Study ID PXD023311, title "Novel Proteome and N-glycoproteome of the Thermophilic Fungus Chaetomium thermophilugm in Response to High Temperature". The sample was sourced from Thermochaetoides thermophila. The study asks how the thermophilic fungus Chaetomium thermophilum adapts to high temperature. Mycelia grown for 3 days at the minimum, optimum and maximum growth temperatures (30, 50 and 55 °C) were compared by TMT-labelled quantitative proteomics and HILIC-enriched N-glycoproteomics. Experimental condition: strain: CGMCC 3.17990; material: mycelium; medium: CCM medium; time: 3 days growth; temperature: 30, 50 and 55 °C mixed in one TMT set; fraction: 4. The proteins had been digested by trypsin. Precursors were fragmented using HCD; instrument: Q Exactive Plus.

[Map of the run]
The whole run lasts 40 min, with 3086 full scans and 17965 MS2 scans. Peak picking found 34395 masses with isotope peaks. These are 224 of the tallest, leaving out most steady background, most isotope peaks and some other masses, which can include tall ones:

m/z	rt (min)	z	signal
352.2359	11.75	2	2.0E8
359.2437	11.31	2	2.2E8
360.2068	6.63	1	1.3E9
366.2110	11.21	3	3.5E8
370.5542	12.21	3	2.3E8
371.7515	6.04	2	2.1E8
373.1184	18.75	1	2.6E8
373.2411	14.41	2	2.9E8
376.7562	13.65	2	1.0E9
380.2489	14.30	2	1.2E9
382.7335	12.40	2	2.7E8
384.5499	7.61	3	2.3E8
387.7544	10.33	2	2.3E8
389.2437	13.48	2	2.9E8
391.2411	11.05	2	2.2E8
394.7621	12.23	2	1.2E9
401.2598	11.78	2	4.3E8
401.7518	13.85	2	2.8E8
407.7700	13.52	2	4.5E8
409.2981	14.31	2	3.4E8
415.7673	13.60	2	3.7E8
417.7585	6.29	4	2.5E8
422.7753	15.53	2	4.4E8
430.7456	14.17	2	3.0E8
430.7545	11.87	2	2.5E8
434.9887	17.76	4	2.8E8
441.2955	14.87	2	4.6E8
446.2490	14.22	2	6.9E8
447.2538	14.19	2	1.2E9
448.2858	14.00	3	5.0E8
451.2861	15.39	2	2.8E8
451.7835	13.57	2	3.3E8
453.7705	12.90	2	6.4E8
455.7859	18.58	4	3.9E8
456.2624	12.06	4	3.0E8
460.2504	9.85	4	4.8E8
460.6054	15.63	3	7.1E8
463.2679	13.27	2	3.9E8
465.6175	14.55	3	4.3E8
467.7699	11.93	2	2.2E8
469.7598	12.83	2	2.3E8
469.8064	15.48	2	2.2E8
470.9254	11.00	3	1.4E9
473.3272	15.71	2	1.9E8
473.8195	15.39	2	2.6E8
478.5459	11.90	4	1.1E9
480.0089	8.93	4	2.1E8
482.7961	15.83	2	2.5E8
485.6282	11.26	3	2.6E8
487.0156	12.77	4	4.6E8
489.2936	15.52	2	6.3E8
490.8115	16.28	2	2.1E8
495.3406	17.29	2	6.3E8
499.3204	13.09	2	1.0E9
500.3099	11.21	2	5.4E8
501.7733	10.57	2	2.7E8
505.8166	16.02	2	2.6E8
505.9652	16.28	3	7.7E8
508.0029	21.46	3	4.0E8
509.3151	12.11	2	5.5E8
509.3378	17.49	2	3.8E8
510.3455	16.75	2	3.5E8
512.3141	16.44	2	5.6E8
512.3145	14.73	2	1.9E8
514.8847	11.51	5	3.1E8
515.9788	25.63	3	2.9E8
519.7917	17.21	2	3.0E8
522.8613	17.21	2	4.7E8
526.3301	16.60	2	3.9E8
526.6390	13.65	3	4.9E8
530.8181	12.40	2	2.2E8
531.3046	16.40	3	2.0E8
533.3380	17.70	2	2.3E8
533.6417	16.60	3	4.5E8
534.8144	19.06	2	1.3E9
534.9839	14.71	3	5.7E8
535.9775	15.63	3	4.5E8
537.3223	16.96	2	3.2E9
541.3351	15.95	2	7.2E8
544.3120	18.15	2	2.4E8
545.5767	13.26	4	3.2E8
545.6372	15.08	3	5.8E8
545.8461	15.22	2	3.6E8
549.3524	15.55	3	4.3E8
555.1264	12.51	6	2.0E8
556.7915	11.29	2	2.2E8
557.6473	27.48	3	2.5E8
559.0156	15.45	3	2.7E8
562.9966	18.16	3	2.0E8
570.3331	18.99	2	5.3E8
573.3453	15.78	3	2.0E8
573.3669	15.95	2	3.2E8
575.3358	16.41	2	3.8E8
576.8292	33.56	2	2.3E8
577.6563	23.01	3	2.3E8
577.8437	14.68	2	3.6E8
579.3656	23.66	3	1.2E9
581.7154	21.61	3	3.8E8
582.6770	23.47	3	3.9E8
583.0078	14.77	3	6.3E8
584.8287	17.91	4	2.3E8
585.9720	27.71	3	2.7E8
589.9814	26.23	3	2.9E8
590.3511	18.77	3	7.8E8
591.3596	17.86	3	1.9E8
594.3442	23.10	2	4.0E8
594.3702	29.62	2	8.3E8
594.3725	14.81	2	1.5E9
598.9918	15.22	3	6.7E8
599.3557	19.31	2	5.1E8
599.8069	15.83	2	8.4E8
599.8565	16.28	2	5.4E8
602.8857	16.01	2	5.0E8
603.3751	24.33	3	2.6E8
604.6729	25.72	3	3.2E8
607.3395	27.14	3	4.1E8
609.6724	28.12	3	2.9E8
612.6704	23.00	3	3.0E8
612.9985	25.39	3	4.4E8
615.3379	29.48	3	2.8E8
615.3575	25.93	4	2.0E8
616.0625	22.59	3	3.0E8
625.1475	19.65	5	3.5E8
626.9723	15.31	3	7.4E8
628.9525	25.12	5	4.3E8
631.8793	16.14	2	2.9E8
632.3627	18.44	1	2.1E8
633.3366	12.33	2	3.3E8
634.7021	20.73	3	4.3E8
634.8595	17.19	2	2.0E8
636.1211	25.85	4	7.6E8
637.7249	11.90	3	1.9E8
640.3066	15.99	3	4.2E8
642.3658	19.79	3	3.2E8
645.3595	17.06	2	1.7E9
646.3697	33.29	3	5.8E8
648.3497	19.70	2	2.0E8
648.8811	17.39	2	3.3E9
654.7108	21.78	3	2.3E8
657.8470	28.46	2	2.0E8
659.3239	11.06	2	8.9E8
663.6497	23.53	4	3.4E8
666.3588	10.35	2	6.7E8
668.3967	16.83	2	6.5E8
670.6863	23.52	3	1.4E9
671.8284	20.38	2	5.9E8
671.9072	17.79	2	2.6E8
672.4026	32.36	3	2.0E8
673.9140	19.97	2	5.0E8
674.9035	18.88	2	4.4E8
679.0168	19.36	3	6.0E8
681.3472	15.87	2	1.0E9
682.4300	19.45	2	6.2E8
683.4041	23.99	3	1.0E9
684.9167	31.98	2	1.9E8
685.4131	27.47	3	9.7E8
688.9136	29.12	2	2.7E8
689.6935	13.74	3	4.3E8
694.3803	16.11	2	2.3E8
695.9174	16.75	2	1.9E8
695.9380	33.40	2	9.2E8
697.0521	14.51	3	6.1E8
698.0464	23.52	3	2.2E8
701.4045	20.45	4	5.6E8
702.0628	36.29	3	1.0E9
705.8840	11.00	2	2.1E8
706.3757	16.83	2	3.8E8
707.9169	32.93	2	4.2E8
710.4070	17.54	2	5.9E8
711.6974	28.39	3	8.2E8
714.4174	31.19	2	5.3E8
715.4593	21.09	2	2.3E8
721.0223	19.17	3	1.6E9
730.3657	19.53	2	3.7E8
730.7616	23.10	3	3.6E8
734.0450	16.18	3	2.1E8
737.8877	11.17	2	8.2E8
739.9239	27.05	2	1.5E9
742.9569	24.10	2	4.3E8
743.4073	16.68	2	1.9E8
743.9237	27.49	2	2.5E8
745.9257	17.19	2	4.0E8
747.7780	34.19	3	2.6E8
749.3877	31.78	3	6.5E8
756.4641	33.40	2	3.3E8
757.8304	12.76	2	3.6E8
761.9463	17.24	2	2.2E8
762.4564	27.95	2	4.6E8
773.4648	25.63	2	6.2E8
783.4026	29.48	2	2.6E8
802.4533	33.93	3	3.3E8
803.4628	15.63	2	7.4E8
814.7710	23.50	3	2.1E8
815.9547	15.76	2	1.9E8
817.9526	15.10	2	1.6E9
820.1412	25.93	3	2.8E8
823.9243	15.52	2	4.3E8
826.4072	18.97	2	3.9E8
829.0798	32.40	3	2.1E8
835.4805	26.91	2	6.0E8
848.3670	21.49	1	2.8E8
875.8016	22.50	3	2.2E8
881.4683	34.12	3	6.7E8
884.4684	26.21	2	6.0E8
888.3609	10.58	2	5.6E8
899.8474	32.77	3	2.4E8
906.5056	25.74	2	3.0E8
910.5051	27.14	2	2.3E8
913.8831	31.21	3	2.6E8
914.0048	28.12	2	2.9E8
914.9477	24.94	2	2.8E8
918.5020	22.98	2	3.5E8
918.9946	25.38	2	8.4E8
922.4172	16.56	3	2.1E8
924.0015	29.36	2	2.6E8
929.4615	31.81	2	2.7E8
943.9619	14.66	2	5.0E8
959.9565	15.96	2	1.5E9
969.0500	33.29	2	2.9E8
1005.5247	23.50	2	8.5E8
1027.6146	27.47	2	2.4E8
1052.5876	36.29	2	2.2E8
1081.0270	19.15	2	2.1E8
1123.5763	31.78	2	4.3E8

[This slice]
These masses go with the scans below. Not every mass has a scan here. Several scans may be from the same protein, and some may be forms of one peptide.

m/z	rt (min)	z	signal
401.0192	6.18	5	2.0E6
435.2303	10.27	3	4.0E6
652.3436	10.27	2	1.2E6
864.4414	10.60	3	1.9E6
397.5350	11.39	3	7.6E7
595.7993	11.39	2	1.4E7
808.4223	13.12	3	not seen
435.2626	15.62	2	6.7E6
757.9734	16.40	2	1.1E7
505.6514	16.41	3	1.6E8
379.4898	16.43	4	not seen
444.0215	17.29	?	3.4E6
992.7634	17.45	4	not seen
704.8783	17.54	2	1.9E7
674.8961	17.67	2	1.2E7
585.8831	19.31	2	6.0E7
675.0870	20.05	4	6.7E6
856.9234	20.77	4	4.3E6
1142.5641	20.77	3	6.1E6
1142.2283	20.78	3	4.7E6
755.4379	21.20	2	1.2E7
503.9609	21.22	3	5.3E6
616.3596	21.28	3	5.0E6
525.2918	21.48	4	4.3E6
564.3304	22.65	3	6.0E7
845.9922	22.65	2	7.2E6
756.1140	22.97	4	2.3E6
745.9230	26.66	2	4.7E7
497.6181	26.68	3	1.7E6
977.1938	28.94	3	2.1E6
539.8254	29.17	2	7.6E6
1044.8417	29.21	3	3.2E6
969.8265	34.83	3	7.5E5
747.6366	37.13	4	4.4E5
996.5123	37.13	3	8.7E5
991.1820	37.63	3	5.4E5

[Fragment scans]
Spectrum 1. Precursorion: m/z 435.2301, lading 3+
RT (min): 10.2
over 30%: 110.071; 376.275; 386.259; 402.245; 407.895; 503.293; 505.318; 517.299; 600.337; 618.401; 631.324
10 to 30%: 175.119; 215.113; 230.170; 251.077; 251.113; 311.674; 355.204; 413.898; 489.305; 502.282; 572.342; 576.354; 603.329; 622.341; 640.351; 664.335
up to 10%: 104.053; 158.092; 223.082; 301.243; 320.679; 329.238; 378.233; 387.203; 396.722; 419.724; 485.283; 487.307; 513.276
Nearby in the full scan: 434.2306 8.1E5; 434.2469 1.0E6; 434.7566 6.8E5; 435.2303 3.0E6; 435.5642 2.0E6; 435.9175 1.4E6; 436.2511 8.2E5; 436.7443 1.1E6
Peptide matches:
1) [+229.1629]-VGMM[+15.9949]HTGIGR (98%)
Protein: Globin-sensor domain-containing protein (CTHT_0003760, G0RZQ1, Chaetomium thermophilum)
Fragment matches:
Imm-M: 104.05
Imm-H: 110.07
y1-17: 158.09
y1: 175.12
y2-17: 215.11
whole tag: 230.17
a1: 301.24
y6-18^2: 311.67
y6^2: 320.68
b1: 329.24
b2: 386.26
y4: 402.25
precursor-64^3: 413.90
y5-18: 485.28
a3: 489.31
y5: 503.29
b3: 517.30
b4-64: 600.34
y6-18: 622.34
y6: 640.35
b4: 664.34

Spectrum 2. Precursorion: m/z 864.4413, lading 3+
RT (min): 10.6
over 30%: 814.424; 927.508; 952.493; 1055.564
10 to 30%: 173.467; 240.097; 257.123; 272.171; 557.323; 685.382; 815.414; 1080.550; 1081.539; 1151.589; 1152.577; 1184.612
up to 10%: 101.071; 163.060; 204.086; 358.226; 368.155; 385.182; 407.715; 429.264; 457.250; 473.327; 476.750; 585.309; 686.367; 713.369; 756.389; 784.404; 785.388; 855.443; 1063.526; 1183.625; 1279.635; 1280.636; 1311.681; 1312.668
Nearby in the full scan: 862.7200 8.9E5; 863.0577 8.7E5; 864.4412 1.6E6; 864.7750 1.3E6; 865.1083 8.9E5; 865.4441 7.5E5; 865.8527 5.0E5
Peptide matches:
1) [+229.1629]-QAQQELQQQQ[+0.9840]AQPAAQQGQPR (35%)
2) [+229.1629]-QAQQELQQ[+0.9840]QQAQPAAQQGQPR (25%)
3) [+229.1629]-QAQQELQQQ[+0.9840]QAQPAAQQGQPR (25%)
4) [+229.1629]-QAQQELQQQQAQ[+0.9840]PAAQQGQPR (10%)
These differ only in where the modification sits.
Protein: ATP-dependent RNA helicase DHH1 (CTHT_0018310, G0S2S5, Chaetomium thermophilum)
Fragment matches, assuming the first:
Imm-Q: 101.07
QQ internal: 257.12
y2: 272.17
b1: 358.23
QQQ internal: 385.18
b2: 429.26
y4: 457.25
y9^2: 476.75
b3: 557.32
y5: 585.31
b4: 685.38
y6: 713.37
y7: 784.40
b5: 814.42
y8: 855.44
b6: 927.51
y9: 952.49
b7: 1055.56
y10-17: 1063.53
y10: 1080.55
y11: 1151.59
b8: 1183.63
y12: 1280.64
b9: 1311.68

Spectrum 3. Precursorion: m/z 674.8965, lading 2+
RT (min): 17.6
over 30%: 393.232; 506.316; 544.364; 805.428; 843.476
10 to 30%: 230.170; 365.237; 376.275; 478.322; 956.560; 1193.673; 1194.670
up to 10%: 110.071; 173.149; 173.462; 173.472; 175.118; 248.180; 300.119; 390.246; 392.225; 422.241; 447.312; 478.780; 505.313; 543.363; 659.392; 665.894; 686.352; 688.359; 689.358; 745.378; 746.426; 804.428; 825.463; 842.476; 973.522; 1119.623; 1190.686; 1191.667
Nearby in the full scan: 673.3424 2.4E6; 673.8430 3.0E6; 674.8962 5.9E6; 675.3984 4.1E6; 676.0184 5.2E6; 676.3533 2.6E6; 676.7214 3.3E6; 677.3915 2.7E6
Peptide matches:
1) [+229.1629]-YIPSDPAK[+229.1629] (99%)
Protein: Probable dipeptidyl-aminopeptidase B (CTHT_0073090, G0SHR4, Chaetomium thermophilum)
Fragment matches:
whole tag: 230.17
PSD internal: 300.12
a1: 365.24
y1: 376.28
b1: 393.23
y6^2: 422.24
y2: 447.31
a2: 478.32
y7^2: 478.78
b2: 506.32
y3: 544.36
y4: 659.39
precursor-18^2: 665.89
y5: 746.43
b5: 805.43
y6-18: 825.46
y6: 843.48
y7: 956.56
b7: 973.52

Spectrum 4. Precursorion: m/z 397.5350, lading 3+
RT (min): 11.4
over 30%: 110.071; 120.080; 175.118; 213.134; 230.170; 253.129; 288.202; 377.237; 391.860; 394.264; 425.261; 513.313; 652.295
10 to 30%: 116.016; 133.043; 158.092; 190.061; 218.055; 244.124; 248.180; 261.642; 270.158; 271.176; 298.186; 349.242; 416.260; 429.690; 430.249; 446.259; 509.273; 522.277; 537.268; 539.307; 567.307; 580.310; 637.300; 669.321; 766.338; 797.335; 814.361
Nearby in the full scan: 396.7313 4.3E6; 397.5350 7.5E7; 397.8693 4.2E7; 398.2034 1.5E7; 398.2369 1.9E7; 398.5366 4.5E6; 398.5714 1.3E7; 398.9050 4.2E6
Peptide matches:
1) [+229.1629]-FC[+57.0215]DNHLR (99%)
Protein: Phenol 2-monooxygenase-like protein (CTHT_0053520, G0SDZ2, Chaetomium thermophilum)
Fragment matches:
Imm-H: 110.07
Imm-F: 120.08
Imm-C(cam): 133.04
y1-17: 158.09
y1: 175.12
y3^2: 213.13
whole tag: 230.17
y4-17^2: 261.64
y4^2: 270.16
y2-17: 271.18
y2: 288.20
a1: 349.24
b1: 377.24
precursor-17^3: 391.86
y3: 425.26
a2: 509.27
y4-17: 522.28
b2: 537.27
y4: 539.31
y5-17: 637.30
b3: 652.30
b4: 766.34
y6-17: 797.34
y6: 814.36

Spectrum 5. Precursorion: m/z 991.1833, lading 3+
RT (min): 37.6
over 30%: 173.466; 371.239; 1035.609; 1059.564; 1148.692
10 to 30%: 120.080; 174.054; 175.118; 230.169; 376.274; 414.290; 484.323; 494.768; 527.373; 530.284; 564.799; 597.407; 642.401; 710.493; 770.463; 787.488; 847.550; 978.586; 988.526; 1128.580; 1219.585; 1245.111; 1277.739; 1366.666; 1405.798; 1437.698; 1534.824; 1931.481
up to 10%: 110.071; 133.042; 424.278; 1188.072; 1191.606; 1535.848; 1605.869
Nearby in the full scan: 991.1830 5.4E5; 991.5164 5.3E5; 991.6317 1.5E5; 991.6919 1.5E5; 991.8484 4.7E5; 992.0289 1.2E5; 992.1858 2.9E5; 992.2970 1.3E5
Peptide matches:
1) [+229.1629]-ALIDQW[+31.9898]AC[+57.0215]FAEQELGMHLLLPVR (90%)
Protein: Glutathione S-transferase-like protein (CTHT_0020140, G0S391, Chaetomium thermophilum)
Fragment matches:
Imm-H: 110.07
Imm-F: 120.08
Imm-C(cam): 133.04
y1: 175.12
whole tag: 230.17
y3: 371.24
b2: 414.29
y7^2: 424.28
y4: 484.32
b3: 527.37
y5: 597.41
b4: 642.40
y6: 710.49
b5: 770.46
y7: 847.55
y8: 978.59
b6: 988.53
y9: 1035.61
b7: 1059.56
y10: 1148.69
b18^2: 1188.07
a8: 1191.61
b8: 1219.59
y11: 1277.74
b9: 1366.67
y12: 1405.80
b10: 1437.70
y13: 1534.82
y14: 1605.87

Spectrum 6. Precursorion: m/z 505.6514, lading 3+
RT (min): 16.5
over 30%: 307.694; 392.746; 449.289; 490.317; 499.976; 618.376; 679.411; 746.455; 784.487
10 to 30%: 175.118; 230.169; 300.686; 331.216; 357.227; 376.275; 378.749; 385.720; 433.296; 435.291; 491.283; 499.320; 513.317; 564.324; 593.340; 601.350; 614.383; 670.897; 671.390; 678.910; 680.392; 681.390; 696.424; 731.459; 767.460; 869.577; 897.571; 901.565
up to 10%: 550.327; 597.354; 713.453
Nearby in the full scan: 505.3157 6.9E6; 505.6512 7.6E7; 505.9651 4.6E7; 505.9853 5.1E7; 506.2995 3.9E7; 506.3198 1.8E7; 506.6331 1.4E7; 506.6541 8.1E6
Peptide matches:
1) [+229.1629]-RLDVALQGGK[+229.1629] (99%)
Protein: Glutathione S-transferase-like protein (CTHT_0020140, G0S391, Chaetomium thermophilum)
Fragment matches:
whole tag: 230.17
b3^2: 307.69
b4^2: 357.23
y1: 376.28
b5^2: 392.75
y2: 433.30
b6^2: 449.29
y3: 490.32
precursor-17^3: 499.98
b7^2: 513.32
b3-17: 597.35
y4-17: 601.35
b3: 614.38
y4: 618.38
b4-17: 696.42
b4: 713.45
y5: 731.46
b5-17: 767.46
b5: 784.49
a6: 869.58
b6: 897.57
y7: 901.57

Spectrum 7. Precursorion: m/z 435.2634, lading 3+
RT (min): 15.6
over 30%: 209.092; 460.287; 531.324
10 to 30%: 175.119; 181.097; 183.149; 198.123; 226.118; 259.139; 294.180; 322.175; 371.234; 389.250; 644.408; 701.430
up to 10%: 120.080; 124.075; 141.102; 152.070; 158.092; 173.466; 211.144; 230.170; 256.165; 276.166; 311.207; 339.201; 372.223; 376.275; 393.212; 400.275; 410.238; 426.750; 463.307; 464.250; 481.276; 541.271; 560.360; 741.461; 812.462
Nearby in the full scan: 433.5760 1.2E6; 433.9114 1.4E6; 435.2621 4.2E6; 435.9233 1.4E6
Peptide matches: not identified

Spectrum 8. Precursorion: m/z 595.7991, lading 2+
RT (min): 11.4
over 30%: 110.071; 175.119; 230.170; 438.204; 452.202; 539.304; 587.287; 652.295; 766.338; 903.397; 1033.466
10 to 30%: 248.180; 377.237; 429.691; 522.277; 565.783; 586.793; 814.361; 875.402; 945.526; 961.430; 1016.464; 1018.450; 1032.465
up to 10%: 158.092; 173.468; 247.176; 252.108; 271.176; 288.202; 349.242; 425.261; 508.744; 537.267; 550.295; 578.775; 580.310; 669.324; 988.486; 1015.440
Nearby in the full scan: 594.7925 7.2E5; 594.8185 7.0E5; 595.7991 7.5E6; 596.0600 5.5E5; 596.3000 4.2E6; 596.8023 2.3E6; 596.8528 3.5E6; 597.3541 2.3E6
The same neutral mass as scan 4, in a different charge state and at about the same time. Shared peaks include scan 4's b2, b3, b4, y1, y2, y3, y4 and y6.
Peptide matches:
1) [+229.1629]-FC[+57.0215]DNHLR (99%)
Protein: Phenol 2-monooxygenase-like protein (CTHT_0053520, G0SDZ2, Chaetomium thermophilum)
Fragment matches:
Imm-H: 110.07
y1-17: 158.09
y1: 175.12
whole tag: 230.17
NH internal: 252.11
y2-17: 271.18
y2: 288.20
a1: 349.24
b1: 377.24
y3: 425.26
b5^2: 452.20
b6^2: 508.74
y4-17: 522.28
b2: 537.27
y4: 539.30
precursor-18^2: 586.79
precursor-17^2: 587.29
b3: 652.30
b4: 766.34
y6: 814.36
a5: 875.40
b5: 903.40

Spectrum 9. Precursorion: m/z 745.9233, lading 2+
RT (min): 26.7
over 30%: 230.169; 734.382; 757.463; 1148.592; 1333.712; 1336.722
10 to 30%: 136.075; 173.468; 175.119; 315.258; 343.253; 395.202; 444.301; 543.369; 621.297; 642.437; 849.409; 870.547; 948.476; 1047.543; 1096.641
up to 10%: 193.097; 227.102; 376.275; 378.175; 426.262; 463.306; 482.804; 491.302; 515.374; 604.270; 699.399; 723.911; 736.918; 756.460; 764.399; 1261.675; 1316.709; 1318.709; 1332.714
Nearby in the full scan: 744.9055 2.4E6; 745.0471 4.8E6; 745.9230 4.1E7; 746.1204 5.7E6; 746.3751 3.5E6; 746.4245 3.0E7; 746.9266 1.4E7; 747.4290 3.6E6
Peptide matches:
1) [+229.1629]-LTVVDLPEYGR (99%)
Protein: Hydrolase-like protein (CTHT_0062560, G0SE61, Chaetomium thermophilum)
Fragment matches:
Imm-Y: 136.08
y1: 175.12
PE internal: 227.10
whole tag: 230.17
a1: 315.26
b1: 343.25
y3-17: 378.18
y3: 395.20
b2: 444.30
a3: 515.37
b3: 543.37
y5-17: 604.27
y5: 621.30
b4: 642.44
y6: 734.38
precursor-18^2: 736.92
b5: 757.46
y7: 849.41
b6: 870.55
y8: 948.48
y9: 1047.54
b8: 1096.64
y10: 1148.59

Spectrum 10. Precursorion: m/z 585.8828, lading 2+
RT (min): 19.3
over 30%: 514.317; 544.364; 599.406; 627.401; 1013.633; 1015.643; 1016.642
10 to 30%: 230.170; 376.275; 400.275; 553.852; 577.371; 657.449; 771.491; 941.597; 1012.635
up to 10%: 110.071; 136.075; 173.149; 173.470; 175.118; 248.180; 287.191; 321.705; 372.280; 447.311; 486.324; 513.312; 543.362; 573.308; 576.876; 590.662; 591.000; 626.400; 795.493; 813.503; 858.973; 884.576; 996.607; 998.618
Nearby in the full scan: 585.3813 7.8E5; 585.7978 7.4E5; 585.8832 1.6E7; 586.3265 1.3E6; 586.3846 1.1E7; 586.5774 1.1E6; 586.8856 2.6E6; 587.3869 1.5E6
Peptide matches:
1) [+229.1629]-GLNIPAK[+229.1629] (99%)
Protein: ATP-dependent RNA helicase DHH1 (CTHT_0018310, G0S2S5, Chaetomium thermophilum)
Fragment matches:
whole tag: 230.17
b1: 287.19
a2: 372.28
y1: 376.28
b2: 400.28
y2: 447.31
a3: 486.32
b3: 514.32
y3: 544.36
precursor-18^2: 576.88
precursor-17^2: 577.37
a4: 599.41
b4: 627.40
y4: 657.45
y5: 771.49
b6: 795.49
y6: 884.58

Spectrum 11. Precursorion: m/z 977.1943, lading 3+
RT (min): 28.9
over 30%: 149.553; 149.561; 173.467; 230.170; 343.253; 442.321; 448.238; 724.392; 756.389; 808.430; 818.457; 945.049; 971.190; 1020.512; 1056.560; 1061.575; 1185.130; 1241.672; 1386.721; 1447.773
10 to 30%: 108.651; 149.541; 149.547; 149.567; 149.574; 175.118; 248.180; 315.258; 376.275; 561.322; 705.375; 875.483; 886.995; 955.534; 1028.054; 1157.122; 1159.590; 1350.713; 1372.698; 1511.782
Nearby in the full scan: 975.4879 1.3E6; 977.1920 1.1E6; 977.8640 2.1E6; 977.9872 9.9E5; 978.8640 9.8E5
Peptide matches:
1) [+229.1629]-W[+31.9898]LGSLGPGEVAIVNVRPDGYVGSIGR (40%)
2) another sequence or form (60%)
Protein: Phenol 2-monooxygenase-like protein (CTHT_0053520, G0SDZ2, Chaetomium thermophilum), if the peptide is right
Fragment matches:
y1: 175.12
whole tag: 230.17
b1: 448.24
b2: 561.32
b4: 705.38
y8: 808.43
b5: 818.46
b6: 875.48
b16^2: 955.53
precursor-18^3: 971.19
y10: 1020.51
y20^2: 1028.05
y21^2: 1056.56
b18^2: 1061.58
y11-17: 1159.59
y24^2: 1185.13
y25^2: 1241.67
y13-17: 1372.70

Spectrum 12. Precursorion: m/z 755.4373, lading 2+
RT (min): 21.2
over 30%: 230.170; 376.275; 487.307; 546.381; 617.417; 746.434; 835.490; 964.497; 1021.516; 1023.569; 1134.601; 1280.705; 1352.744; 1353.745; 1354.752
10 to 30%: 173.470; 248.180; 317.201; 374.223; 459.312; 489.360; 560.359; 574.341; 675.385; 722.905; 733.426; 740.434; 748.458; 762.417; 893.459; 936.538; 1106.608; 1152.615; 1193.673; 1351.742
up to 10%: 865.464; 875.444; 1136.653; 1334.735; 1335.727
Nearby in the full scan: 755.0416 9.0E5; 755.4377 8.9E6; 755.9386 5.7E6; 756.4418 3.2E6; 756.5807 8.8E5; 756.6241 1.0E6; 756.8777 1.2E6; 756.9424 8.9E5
Peptide matches:
1) [+229.1629]-SGLSTSMAGLK[+229.1629] (99%)
Protein: Globin-sensor domain-containing protein (CTHT_0003760, G0RZQ1, Chaetomium thermophilum)
Fragment matches:
whole tag: 230.17
b1: 317.20
b2: 374.22
y1: 376.28
a3: 459.31
b3: 487.31
y2: 489.36
y3: 546.38
b4: 574.34
y4: 617.42
b5: 675.39
precursor-18^2: 746.43
y5: 748.46
b6: 762.42
y6: 835.49
a7: 865.46
b7-18: 875.44
b7: 893.46
y7: 936.54
b8: 964.50
b9: 1021.52
y8: 1023.57
a10: 1106.61
b10: 1134.60
y9: 1136.65
y10: 1193.67

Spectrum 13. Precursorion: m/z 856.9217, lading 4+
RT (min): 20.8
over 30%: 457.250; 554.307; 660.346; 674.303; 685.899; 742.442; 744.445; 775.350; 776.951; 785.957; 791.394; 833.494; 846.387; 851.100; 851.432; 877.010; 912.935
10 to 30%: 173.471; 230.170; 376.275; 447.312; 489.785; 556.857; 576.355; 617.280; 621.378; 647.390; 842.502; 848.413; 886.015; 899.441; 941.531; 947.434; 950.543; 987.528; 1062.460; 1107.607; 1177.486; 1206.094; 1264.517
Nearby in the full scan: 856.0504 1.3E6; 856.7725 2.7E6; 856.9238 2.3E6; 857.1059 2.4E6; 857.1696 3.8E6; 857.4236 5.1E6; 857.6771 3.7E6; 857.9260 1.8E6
Peptide matches:
1) [+229.1629]-K[+229.1629]VLSPEEELSLSESSSSDDTATGC[+57.0215]PGQR (99%)
Protein: Globin-sensor domain-containing protein (CTHT_0003760, G0RZQ1, Chaetomium thermophilum)
Fragment matches:
whole tag: 230.17
y4: 457.25
b6^2: 556.86
y5: 617.28
b7^2: 621.38
y6: 674.30
b8^2: 685.90
b9^2: 742.44
y7: 775.35
b10-18^2: 776.95
b10^2: 785.96
b11-18^2: 833.49
b11^2: 842.50
y8: 846.39
b12-18^2: 877.01
b12^2: 886.02
b13-18^2: 941.53
y9: 947.43
b13^2: 950.54
y10: 1062.46
y11: 1177.49
y12: 1264.52

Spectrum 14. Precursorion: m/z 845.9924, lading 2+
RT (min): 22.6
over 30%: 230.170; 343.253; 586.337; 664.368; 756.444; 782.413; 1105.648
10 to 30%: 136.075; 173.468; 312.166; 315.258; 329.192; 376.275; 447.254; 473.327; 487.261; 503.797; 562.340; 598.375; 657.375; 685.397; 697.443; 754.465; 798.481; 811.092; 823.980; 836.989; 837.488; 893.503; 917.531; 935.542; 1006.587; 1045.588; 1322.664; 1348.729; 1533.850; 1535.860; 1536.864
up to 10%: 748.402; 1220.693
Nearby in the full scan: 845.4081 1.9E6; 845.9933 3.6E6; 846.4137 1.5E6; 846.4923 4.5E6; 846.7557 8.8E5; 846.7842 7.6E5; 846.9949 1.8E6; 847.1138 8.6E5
Peptide matches:
1) [+229.1629]-LQDAVHIVVGTPGR (99%)
Protein: ATP-dependent RNA helicase DHH1 (CTHT_0018310, G0S2S5, Chaetomium thermophilum)
Fragment matches:
whole tag: 230.17
y3-17: 312.17
a1: 315.26
y3: 329.19
b1: 343.25
y5: 487.26
b7^2: 503.80
b3: 586.34
b4: 657.38
y7: 685.40
b5: 756.44
y8: 798.48
precursor-18^2: 836.99
precursor-18^2 isotope: 837.49
b6: 893.50
y9-18: 917.53
y9: 935.54
b7: 1006.59
b8: 1105.65
y13: 1348.73

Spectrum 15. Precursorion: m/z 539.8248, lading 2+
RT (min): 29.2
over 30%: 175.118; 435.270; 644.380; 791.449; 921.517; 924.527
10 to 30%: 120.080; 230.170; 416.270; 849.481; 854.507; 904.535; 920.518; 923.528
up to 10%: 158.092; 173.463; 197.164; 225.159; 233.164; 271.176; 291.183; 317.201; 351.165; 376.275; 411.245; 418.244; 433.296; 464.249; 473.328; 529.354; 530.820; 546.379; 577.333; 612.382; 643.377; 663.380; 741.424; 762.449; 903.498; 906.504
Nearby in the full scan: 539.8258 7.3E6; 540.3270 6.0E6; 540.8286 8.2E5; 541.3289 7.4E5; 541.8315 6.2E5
Peptide matches:
1) [+229.1629]-SVIDFLR (99%)
Protein: ESCRT-II complex subunit VPS25 (CTHT_0043710, G0S8W9, Chaetomium thermophilum)
Fragment matches:
Imm-F: 120.08
y1-17: 158.09
y1: 175.12
whole tag: 230.17
y2-17: 271.18
b1: 317.20
b2: 416.27
y3-17: 418.24
y3: 435.27
b3: 529.35
precursor-18^2: 530.82
b4: 644.38
y5: 663.38
y6: 762.45
b5: 791.45
b6: 904.54

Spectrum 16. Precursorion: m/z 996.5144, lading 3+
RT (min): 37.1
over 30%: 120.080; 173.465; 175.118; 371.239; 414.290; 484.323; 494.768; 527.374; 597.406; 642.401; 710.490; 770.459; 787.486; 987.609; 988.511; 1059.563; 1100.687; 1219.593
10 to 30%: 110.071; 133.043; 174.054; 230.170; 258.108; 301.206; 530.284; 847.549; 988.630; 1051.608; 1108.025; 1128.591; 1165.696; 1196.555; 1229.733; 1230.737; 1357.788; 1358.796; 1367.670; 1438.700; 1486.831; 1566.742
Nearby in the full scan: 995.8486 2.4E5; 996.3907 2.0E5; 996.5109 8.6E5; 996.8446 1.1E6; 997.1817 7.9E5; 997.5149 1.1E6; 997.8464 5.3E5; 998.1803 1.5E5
Relative to scan 5, this peptide measures about 15.99 Da heavier. Recurring here: scan 5's b7, b8, y1, y3, y4, y5, y6 and y7. Moved by the same mass: scan 5's y9 to 1051.61.
Peptide matches:
1) [+229.1629]-ALIDQW[+31.9898]AC[+57.0215]FAEQELGM[+15.9949]HLLLPVR (90%)
Protein: Glutathione S-transferase-like protein (CTHT_0020140, G0S391, Chaetomium thermophilum)
Fragment matches:
Imm-H: 110.07
Imm-F: 120.08
Imm-C(cam): 133.04
y1: 175.12
whole tag: 230.17
EQ internal: 258.11
b1: 301.21
y3: 371.24
b2: 414.29
y4: 484.32
b3: 527.37
y5: 597.41
b4: 642.40
y6: 710.49
b5: 770.46
y7: 847.55
y9-64: 987.61
y9: 1051.61
b7: 1059.56
y10-64: 1100.69
b8: 1219.59
y11-64: 1229.73
y11-64 isotope: 1230.74
y12-64: 1357.79
y12-64 isotope: 1358.80
y13-64: 1486.83
b11: 1566.74

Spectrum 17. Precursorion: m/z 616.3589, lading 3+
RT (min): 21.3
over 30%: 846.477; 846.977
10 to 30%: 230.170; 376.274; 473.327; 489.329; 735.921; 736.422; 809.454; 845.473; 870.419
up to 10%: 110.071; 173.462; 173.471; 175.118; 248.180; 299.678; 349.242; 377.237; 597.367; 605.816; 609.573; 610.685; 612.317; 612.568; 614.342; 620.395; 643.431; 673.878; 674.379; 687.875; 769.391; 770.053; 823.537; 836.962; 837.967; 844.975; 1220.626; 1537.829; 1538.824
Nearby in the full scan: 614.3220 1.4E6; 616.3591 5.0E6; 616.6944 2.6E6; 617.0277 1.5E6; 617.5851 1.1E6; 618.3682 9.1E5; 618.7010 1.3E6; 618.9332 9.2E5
Peptide matches:
1) [+229.1629]-FYNTDK[+229.1629]FPK[+229.1629] (99%)
Protein: beta-glucosidase (CTHT_0065450, G0SG87, Chaetomium thermophilum)
Fragment matches:
whole tag: 230.17
a1: 349.24
y1: 376.27
b1: 377.24
y2: 473.33
y4^2: 489.33
y6^2: 597.37
precursor-17^3: 610.69
b6^2: 614.34
y3: 620.40
b7^2: 687.88
y8^2: 735.92
y8^2 isotope: 736.42
b5: 870.42

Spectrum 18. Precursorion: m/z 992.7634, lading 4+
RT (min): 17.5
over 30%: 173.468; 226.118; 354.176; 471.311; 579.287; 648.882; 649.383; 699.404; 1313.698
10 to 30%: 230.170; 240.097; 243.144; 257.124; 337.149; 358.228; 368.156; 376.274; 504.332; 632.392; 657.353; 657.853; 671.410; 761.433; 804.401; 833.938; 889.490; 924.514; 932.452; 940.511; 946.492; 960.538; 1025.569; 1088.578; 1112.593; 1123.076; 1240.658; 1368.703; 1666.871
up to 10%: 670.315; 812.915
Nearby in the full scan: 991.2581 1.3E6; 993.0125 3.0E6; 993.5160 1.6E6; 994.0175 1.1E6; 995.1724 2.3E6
Peptide matches:
1) [+229.1629]-QLPMPQTSQQQQVPQQPQPQQPQQAQEQQK[+229.1629] (99%)
Protein: ATP-dependent RNA helicase DHH1 (CTHT_0018310, G0S2S5, Chaetomium thermophilum)
Fragment matches:
PQ internal: 226.12
whole tag: 230.17
QQ internal: 257.12
PQQ internal: 354.18
b1: 358.23
y1: 376.27
b2: 471.31
y2: 504.33
PQQPQ internal: 579.29
y3: 632.39
y9^2: 657.35
y9^2 isotope: 657.85
PQTSQQ internal: 670.32
a4: 671.41
b4: 699.40
y4: 761.43
y12^2: 833.94
y5: 889.49
b6: 924.51
y14^2: 946.49
b7: 1025.57
y7: 1088.58
b8: 1112.59
y17^2: 1123.08
b9: 1240.66
y9: 1313.70
b10: 1368.70
y12: 1666.87

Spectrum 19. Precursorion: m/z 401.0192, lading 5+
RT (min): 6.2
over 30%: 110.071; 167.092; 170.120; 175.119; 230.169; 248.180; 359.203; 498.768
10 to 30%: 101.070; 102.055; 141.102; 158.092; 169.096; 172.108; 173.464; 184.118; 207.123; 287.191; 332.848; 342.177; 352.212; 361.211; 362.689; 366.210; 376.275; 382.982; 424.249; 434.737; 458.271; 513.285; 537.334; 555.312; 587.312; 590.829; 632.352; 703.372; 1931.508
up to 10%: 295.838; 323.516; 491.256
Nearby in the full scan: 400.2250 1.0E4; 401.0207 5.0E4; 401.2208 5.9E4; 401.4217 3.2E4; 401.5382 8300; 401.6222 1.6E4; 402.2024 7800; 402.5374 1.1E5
Peptide matches:
1) [+229.1629]-HGLH[+57.0215]HQLAPHEVPSR (70%)
2) another sequence or form (30%)
Protein: S-methyl-5'-thioadenosine phosphorylase (CTHT_0044080, G0S904, Chaetomium thermophilum), if the peptide is right
Fragment matches:
Imm-Q: 101.07
Imm-E: 102.06
Imm-H: 110.07
AP-28 internal: 141.10
y1-17: 158.09
AP internal: 169.10
y1: 175.12
b1^2: 184.12
whole tag: 230.17
b6^3: 332.85
y3-17: 342.18
y3: 359.20
y6^2: 362.69
b4^2: 366.21
b2: 424.25
b5^2: 434.74
y4: 458.27
b6^2: 498.77
b3: 537.33
b7^2: 555.31
y5: 587.31
b8^2: 590.83

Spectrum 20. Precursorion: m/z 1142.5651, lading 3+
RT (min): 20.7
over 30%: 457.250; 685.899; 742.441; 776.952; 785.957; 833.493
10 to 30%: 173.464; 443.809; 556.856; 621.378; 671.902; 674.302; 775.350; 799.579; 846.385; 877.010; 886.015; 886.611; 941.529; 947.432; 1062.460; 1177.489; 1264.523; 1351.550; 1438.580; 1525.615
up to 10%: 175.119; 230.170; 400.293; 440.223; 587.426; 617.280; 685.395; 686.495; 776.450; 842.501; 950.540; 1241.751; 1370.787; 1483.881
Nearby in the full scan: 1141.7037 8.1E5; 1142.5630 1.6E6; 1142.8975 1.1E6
Peptide matches:
1) [+229.1629]-K[+229.1629]VLSPEEELSLSESSSSDDTATGC[+57.0215]PGQR picked at isotope +1 (99%)
Protein: Globin-sensor domain-containing protein (CTHT_0003760, G0RZQ1, Chaetomium thermophilum)
Fragment matches:
y1: 175.12
whole tag: 230.17
b3^2: 400.29
y4-17: 440.22
b4^2: 443.81
y4: 457.25
b6^2: 556.86
b1: 587.43
y5: 617.28
b7^2: 621.38
y6: 674.30
b8^2: 685.90
b2: 686.50
b9^2: 742.44
y7: 775.35
b10-18^2: 776.95
b10^2: 785.96
b3: 799.58
b11-18^2: 833.49
b11^2: 842.50
y8: 846.39
b12-18^2: 877.01
b12^2: 886.02
b4: 886.61
b13-18^2: 941.53
y9: 947.43
b13^2: 950.54
y10: 1062.46
y11: 1177.49
b7: 1241.75
y12: 1264.52
y13: 1351.55
b8: 1370.79
y14: 1438.58
b9: 1483.88
y15: 1525.62

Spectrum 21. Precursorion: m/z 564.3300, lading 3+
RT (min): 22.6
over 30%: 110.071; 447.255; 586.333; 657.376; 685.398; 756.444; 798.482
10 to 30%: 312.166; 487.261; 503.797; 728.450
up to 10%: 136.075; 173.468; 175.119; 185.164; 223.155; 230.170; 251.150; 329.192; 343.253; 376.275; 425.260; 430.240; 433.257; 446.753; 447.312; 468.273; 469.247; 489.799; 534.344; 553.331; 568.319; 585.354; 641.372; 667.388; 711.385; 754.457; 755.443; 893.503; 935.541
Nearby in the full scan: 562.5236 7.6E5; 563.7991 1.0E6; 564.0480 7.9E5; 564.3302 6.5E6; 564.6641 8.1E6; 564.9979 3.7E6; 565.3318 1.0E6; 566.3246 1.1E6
The same neutral mass as scan 14, at another charge and at about the same time. The peaks in common include scan 14's b5, b6, b7^2, y3, y5, y7, y8 and y9.
Peptide matches:
1) [+229.1629]-LQDAVHIVVGTPGR (99%)
Protein: ATP-dependent RNA helicase DHH1 (CTHT_0018310, G0S2S5, Chaetomium thermophilum)
Fragment matches:
Imm-H: 110.07
y1: 175.12
HI-28 internal: 223.16
whole tag: 230.17
HI internal: 251.15
y3-17: 312.17
y3: 329.19
b1: 343.25
y4: 430.24
b6^2: 447.26
y9^2: 468.27
y5-18: 469.25
y5: 487.26
b7^2: 503.80
b8^2: 553.33
b3: 586.33
b4: 657.38
y7-18: 667.39
y7: 685.40
a5: 728.45
b5: 756.44
y8: 798.48
b6: 893.50
y9: 935.54

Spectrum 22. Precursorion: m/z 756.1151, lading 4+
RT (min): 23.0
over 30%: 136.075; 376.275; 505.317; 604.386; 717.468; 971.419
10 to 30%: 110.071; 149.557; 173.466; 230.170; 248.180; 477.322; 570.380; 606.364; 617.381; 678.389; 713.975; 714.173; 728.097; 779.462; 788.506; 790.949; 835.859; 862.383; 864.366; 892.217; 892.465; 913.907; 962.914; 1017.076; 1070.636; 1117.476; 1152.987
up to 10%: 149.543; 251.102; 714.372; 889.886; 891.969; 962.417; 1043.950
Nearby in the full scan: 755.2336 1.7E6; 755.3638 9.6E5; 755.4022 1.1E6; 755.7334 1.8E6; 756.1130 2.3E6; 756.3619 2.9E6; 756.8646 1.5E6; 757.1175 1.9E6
Peptide matches: no confident match

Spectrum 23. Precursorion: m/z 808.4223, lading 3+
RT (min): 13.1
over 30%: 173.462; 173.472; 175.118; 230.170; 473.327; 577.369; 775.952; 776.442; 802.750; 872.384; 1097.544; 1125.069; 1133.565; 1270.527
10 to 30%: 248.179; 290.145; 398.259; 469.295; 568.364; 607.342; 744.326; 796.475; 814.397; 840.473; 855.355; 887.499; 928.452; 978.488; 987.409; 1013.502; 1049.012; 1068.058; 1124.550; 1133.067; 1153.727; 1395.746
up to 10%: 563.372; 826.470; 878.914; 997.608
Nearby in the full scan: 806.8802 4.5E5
Peptide matches:
1) [+229.1629]-PAAVVEK[+229.1629]PGEDQPNNEDR (99%)
Protein: Phenol 2-monooxygenase-like protein (CTHT_0053520, G0SDZ2, Chaetomium thermophilum)
Fragment matches:
y1: 175.12
whole tag: 230.17
y2: 290.15
b2: 398.26
b3: 469.30
b4: 568.36
b7^2: 577.37
y6: 744.33
b11^2: 776.44
b6: 796.48
precursor-17^3: 802.75
y12^2: 814.40
b12^2: 840.47
y7-17: 855.36
y7: 872.38
y13^2: 878.91
y14^2: 928.45
y8: 987.41
y16^2: 1013.50
y17^2: 1049.01
b17^2: 1125.07
b7: 1153.73
y11: 1270.53

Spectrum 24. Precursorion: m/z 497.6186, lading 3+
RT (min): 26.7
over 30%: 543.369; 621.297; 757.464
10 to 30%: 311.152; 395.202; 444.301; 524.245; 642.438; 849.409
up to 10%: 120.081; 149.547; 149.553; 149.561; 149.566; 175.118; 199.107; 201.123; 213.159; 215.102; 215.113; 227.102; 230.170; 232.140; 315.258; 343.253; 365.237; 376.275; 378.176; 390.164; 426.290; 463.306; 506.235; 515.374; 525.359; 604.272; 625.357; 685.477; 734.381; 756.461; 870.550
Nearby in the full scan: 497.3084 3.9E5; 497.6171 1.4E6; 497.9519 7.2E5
Same neutral mass as scan 9, at another charge and at about the same time. Shared peaks include scan 9's b4, b5, b6, y1, y3, y5, y6 and y7.
Peptide matches:
1) [+229.1629]-LTVVDLPEYGR (99%)
Protein: Hydrolase-like protein (CTHT_0062560, G0SE61, Chaetomium thermophilum)
Fragment matches:
y1: 175.12
PE-28 internal: 199.11
TV internal: 201.12
VD internal: 215.10
y2-17: 215.11
PE internal: 227.10
whole tag: 230.17
y2: 232.14
y5^2: 311.15
a1: 315.26
b1: 343.25
y3-17: 378.18
PEY internal: 390.16
y3: 395.20
b2-18: 426.29
b2: 444.30
y4-18: 506.24
a3: 515.37
y4: 524.25
b3-18: 525.36
b3: 543.37
y5-17: 604.27
y5: 621.30
b4: 642.44
y6: 734.38
b5: 757.46
y7: 849.41
b6: 870.55

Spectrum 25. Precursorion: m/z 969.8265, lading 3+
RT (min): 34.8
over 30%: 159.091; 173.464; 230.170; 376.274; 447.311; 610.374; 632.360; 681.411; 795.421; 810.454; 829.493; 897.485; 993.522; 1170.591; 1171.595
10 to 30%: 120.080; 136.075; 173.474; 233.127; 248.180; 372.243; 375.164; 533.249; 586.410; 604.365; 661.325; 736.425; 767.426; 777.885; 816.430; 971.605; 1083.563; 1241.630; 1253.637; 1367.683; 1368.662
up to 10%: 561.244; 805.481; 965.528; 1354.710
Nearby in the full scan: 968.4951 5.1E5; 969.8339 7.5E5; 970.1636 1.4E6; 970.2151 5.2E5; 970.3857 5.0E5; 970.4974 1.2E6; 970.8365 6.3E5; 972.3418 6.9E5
Peptide matches:
1) [+229.1629]-AAPYYPTPYGGWLASWSEAYAK[+229.1629] (99%)
Protein: beta-glucosidase (CTHT_0065450, G0SG87, Chaetomium thermophilum)
Fragment matches:
Imm-Y: 136.08
Imm-W: 159.09
whole tag: 230.17
b2: 372.24
PYGG internal: 375.16
y1: 376.27
y2: 447.31
PYGGW internal: 561.24
a4: 604.37
y3: 610.37
b4: 632.36
y4: 681.41
a5: 767.43
b5: 795.42
y5: 810.45
y6: 897.49
a7: 965.53
b7: 993.52
y7: 1083.56
y8: 1170.59
y8 isotope: 1171.60
y9: 1241.63
b9: 1253.64
y10: 1354.71
b11: 1367.68

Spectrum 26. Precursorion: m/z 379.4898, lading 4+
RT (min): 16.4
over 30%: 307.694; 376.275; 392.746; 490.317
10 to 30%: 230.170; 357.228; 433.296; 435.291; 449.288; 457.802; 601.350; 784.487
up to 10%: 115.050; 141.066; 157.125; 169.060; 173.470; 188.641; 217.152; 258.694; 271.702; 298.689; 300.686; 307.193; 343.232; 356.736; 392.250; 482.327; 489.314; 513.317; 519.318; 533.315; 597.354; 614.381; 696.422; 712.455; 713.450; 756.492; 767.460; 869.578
The same neutral mass as scan 6, at another charge and at about the same time. The peaks in common include that scan's b4^2, b5, b5^2, b6^2, b7^2, y1, y2 and y3.
Peptide matches:
1) [+229.1629]-RLDVALQGGK[+229.1629] (99%)
Protein: Glutathione S-transferase-like protein (CTHT_0020140, G0S391, Chaetomium thermophilum)
Fragment matches:
GG internal: 115.05
y1^2: 188.64
y2^2: 217.15
whole tag: 230.17
b3-18^2: 298.69
b3^2: 307.69
b4^2: 357.23
y1: 376.28
b5^2: 392.75
y2: 433.30
b6^2: 449.29
b2-17: 482.33
y3: 490.32
b7^2: 513.32
b8-17^2: 533.32
b3-17: 597.35
y4-17: 601.35
b3: 614.38
b4-17: 696.42
b4: 713.45
a5: 756.49
b5-17: 767.46
b5: 784.49

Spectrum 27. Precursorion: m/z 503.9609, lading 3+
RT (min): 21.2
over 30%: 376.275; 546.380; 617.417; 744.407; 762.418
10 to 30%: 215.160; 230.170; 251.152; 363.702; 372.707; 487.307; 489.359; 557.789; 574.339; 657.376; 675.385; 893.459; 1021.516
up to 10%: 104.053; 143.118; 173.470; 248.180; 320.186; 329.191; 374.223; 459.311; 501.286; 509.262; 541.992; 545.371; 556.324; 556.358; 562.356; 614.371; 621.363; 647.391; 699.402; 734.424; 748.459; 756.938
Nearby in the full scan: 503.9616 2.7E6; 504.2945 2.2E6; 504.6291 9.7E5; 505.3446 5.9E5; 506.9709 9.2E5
The same neutral mass as scan 12, in a different charge state and at about the same time. The peaks in common include that scan's b6, b7, b9, y1, y2, y3, y4 and y5.
Peptide matches:
1) [+229.1629]-SGLSTSMAGLK[+229.1629] (99%)
Protein: Globin-sensor domain-containing protein (CTHT_0003760, G0RZQ1, Chaetomium thermophilum)
Fragment matches:
Imm-M: 104.05
whole tag: 230.17
b2: 374.22
y1: 376.28
a3: 459.31
b3: 487.31
y2: 489.36
y3: 546.38
b4-18: 556.32
b4: 574.34
y4: 617.42
a5: 647.39
b5-18: 657.38
b5: 675.39
a6: 734.42
b6-18: 744.41
y5: 748.46
b6: 762.42
b7: 893.46
b9: 1021.52

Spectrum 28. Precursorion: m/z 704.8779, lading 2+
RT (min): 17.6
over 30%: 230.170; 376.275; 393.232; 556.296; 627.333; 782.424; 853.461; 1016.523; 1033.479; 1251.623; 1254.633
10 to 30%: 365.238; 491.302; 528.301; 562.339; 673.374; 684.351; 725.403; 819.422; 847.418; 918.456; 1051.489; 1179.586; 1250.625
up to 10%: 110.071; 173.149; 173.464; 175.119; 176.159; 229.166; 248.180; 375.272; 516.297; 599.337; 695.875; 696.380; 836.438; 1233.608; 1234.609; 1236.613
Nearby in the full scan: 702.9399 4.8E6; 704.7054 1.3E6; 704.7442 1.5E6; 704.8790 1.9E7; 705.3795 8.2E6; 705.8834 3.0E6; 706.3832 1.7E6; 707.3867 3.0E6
Peptide matches:
1) [+229.1629]-YYAGYADK[+229.1629] (99%)
Protein: aldehyde dehydrogenase (NAD(+)) (CTHT_0024230, G0S5B6, Chaetomium thermophilum)
Fragment matches:
whole tag: 230.17
a1: 365.24
y1: 376.28
b1: 393.23
y2: 491.30
a2: 528.30
b2: 556.30
y3: 562.34
a3: 599.34
b3: 627.33
b4: 684.35
precursor-18^2: 695.88
precursor-18^2 isotope: 696.38
y4: 725.40
y5: 782.42
a5: 819.42
y6-17: 836.44
b5: 847.42
y6: 853.46
b6: 918.46
y7: 1016.52
b7: 1033.48

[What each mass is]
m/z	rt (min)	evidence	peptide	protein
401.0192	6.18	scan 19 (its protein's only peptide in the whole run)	[+229.1629]-HGLH[+57.0215]HQLAPHEVPSR (uncertain)	S-methyl-5'-thioadenosine phosphorylase (G0S904), if the peptide is right (rests on one peptide)
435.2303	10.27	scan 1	[+229.1629]-VGMM[+15.9949]HTGIGR	Globin-sensor domain-containing protein (G0RZQ1)
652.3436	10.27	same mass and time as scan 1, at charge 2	[+229.1629]-VGMM[+15.9949]HTGIGR	Globin-sensor domain-containing protein (G0RZQ1)
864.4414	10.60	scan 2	[+229.1629]-QAQQELQQQQ[+0.9840]AQPAAQQGQPR (site uncertain)	ATP-dependent RNA helicase DHH1 (G0S2S5)
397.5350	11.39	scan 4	[+229.1629]-FC[+57.0215]DNHLR	Phenol 2-monooxygenase-like protein (G0SDZ2)
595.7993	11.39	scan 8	[+229.1629]-FC[+57.0215]DNHLR	Phenol 2-monooxygenase-like protein (G0SDZ2)
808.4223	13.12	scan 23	[+229.1629]-PAAVVEK[+229.1629]PGEDQPNNEDR	Phenol 2-monooxygenase-like protein (G0SDZ2)
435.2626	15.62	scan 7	no label	-
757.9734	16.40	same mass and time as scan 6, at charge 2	[+229.1629]-RLDVALQGGK[+229.1629]	Glutathione S-transferase-like protein (G0S391)
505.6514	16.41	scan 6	[+229.1629]-RLDVALQGGK[+229.1629]	Glutathione S-transferase-like protein (G0S391)
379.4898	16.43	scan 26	[+229.1629]-RLDVALQGGK[+229.1629]	Glutathione S-transferase-like protein (G0S391)
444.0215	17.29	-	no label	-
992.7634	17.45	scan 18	[+229.1629]-QLPMPQTSQQQQVPQQPQPQQPQQAQEQQK[+229.1629]	ATP-dependent RNA helicase DHH1 (G0S2S5)
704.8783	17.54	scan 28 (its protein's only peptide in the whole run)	[+229.1629]-YYAGYADK[+229.1629]	aldehyde dehydrogenase (NAD(+)) (G0S5B6) (rests on one peptide)
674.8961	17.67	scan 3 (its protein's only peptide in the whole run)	[+229.1629]-YIPSDPAK[+229.1629]	Probable dipeptidyl-aminopeptidase B (G0SHR4) (rests on one peptide)
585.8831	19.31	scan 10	[+229.1629]-GLNIPAK[+229.1629]	ATP-dependent RNA helicase DHH1 (G0S2S5)
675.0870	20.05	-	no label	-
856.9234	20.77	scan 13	[+229.1629]-K[+229.1629]VLSPEEELSLSESSSSDDTATGC[+57.0215]PGQR	Globin-sensor domain-containing protein (G0RZQ1)
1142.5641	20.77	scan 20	[+229.1629]-K[+229.1629]VLSPEEELSLSESSSSDDTATGC[+57.0215]PGQR picked at isotope +1	Globin-sensor domain-containing protein (G0RZQ1)
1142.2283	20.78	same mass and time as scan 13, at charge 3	[+229.1629]-K[+229.1629]VLSPEEELSLSESSSSDDTATGC[+57.0215]PGQR	Globin-sensor domain-containing protein (G0RZQ1)
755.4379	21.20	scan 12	[+229.1629]-SGLSTSMAGLK[+229.1629]	Globin-sensor domain-containing protein (G0RZQ1)
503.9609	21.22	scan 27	[+229.1629]-SGLSTSMAGLK[+229.1629]	Globin-sensor domain-containing protein (G0RZQ1)
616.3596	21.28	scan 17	[+229.1629]-FYNTDK[+229.1629]FPK[+229.1629]	beta-glucosidase (G0SG87)
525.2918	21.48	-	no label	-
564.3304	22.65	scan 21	[+229.1629]-LQDAVHIVVGTPGR	ATP-dependent RNA helicase DHH1 (G0S2S5)
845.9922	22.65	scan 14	[+229.1629]-LQDAVHIVVGTPGR	ATP-dependent RNA helicase DHH1 (G0S2S5)
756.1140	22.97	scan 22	no label	-
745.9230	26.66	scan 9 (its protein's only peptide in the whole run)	[+229.1629]-LTVVDLPEYGR	Hydrolase-like protein (G0SE61) (rests on one peptide)
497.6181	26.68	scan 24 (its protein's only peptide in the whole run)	[+229.1629]-LTVVDLPEYGR	Hydrolase-like protein (G0SE61) (rests on one peptide)
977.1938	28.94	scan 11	[+229.1629]-W[+31.9898]LGSLGPGEVAIVNVRPDGYVGSIGR (only a guess)	Phenol 2-monooxygenase-like protein (G0SDZ2), if the peptide is right
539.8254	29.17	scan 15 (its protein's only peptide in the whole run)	[+229.1629]-SVIDFLR	ESCRT-II complex subunit VPS25 (G0S8W9) (rests on one peptide)
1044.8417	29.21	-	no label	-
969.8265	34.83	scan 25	[+229.1629]-AAPYYPTPYGGWLASWSEAYAK[+229.1629]	beta-glucosidase (G0SG87)
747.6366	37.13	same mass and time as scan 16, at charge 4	[+229.1629]-ALIDQW[+31.9898]AC[+57.0215]FAEQELGM[+15.9949]HLLLPVR	Glutathione S-transferase-like protein (G0S391)
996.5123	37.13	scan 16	[+229.1629]-ALIDQW[+31.9898]AC[+57.0215]FAEQELGM[+15.9949]HLLLPVR	Glutathione S-transferase-like protein (G0S391)
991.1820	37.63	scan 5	[+229.1629]-ALIDQW[+31.9898]AC[+57.0215]FAEQELGMHLLLPVR	Glutathione S-transferase-like protein (G0S391)

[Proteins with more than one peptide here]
- Scans 1, 12, 13, 20 and 27: 3 peptides of Globin-sensor domain-containing protein (CTHT_0003760, G0RZQ1, Chaetomium thermophilum). These scans cover residues 126-135, 221-248 and 259-269 of its 292 residues.
- Scans 2, 10, 14, 18 and 21: 4 peptides of ATP-dependent RNA helicase DHH1 (CTHT_0018310, G0S2S5, Chaetomium thermophilum). These scans cover residues 21-27, 157-170 and 438-488 of its 554 residues.
- Scans 4, 8 and 23: 2 peptides of Phenol 2-monooxygenase-like protein (CTHT_0053520, G0SDZ2, Chaetomium thermophilum). These scans cover residues 68-85 and 356-362 of its 683 residues. Scan 11 may belong here too.
- Scans 5, 6, 16 and 26: 2 peptides of Glutathione S-transferase-like protein (CTHT_0020140, G0S391, Chaetomium thermophilum). These scans cover residues 97-119 and 146-155 of its 222 residues.
- Scans 17 and 25: 2 peptides of beta-glucosidase (CTHT_0065450, G0SG87, Chaetomium thermophilum). These scans cover residues 38-59 and 448-456 of its 847 residues.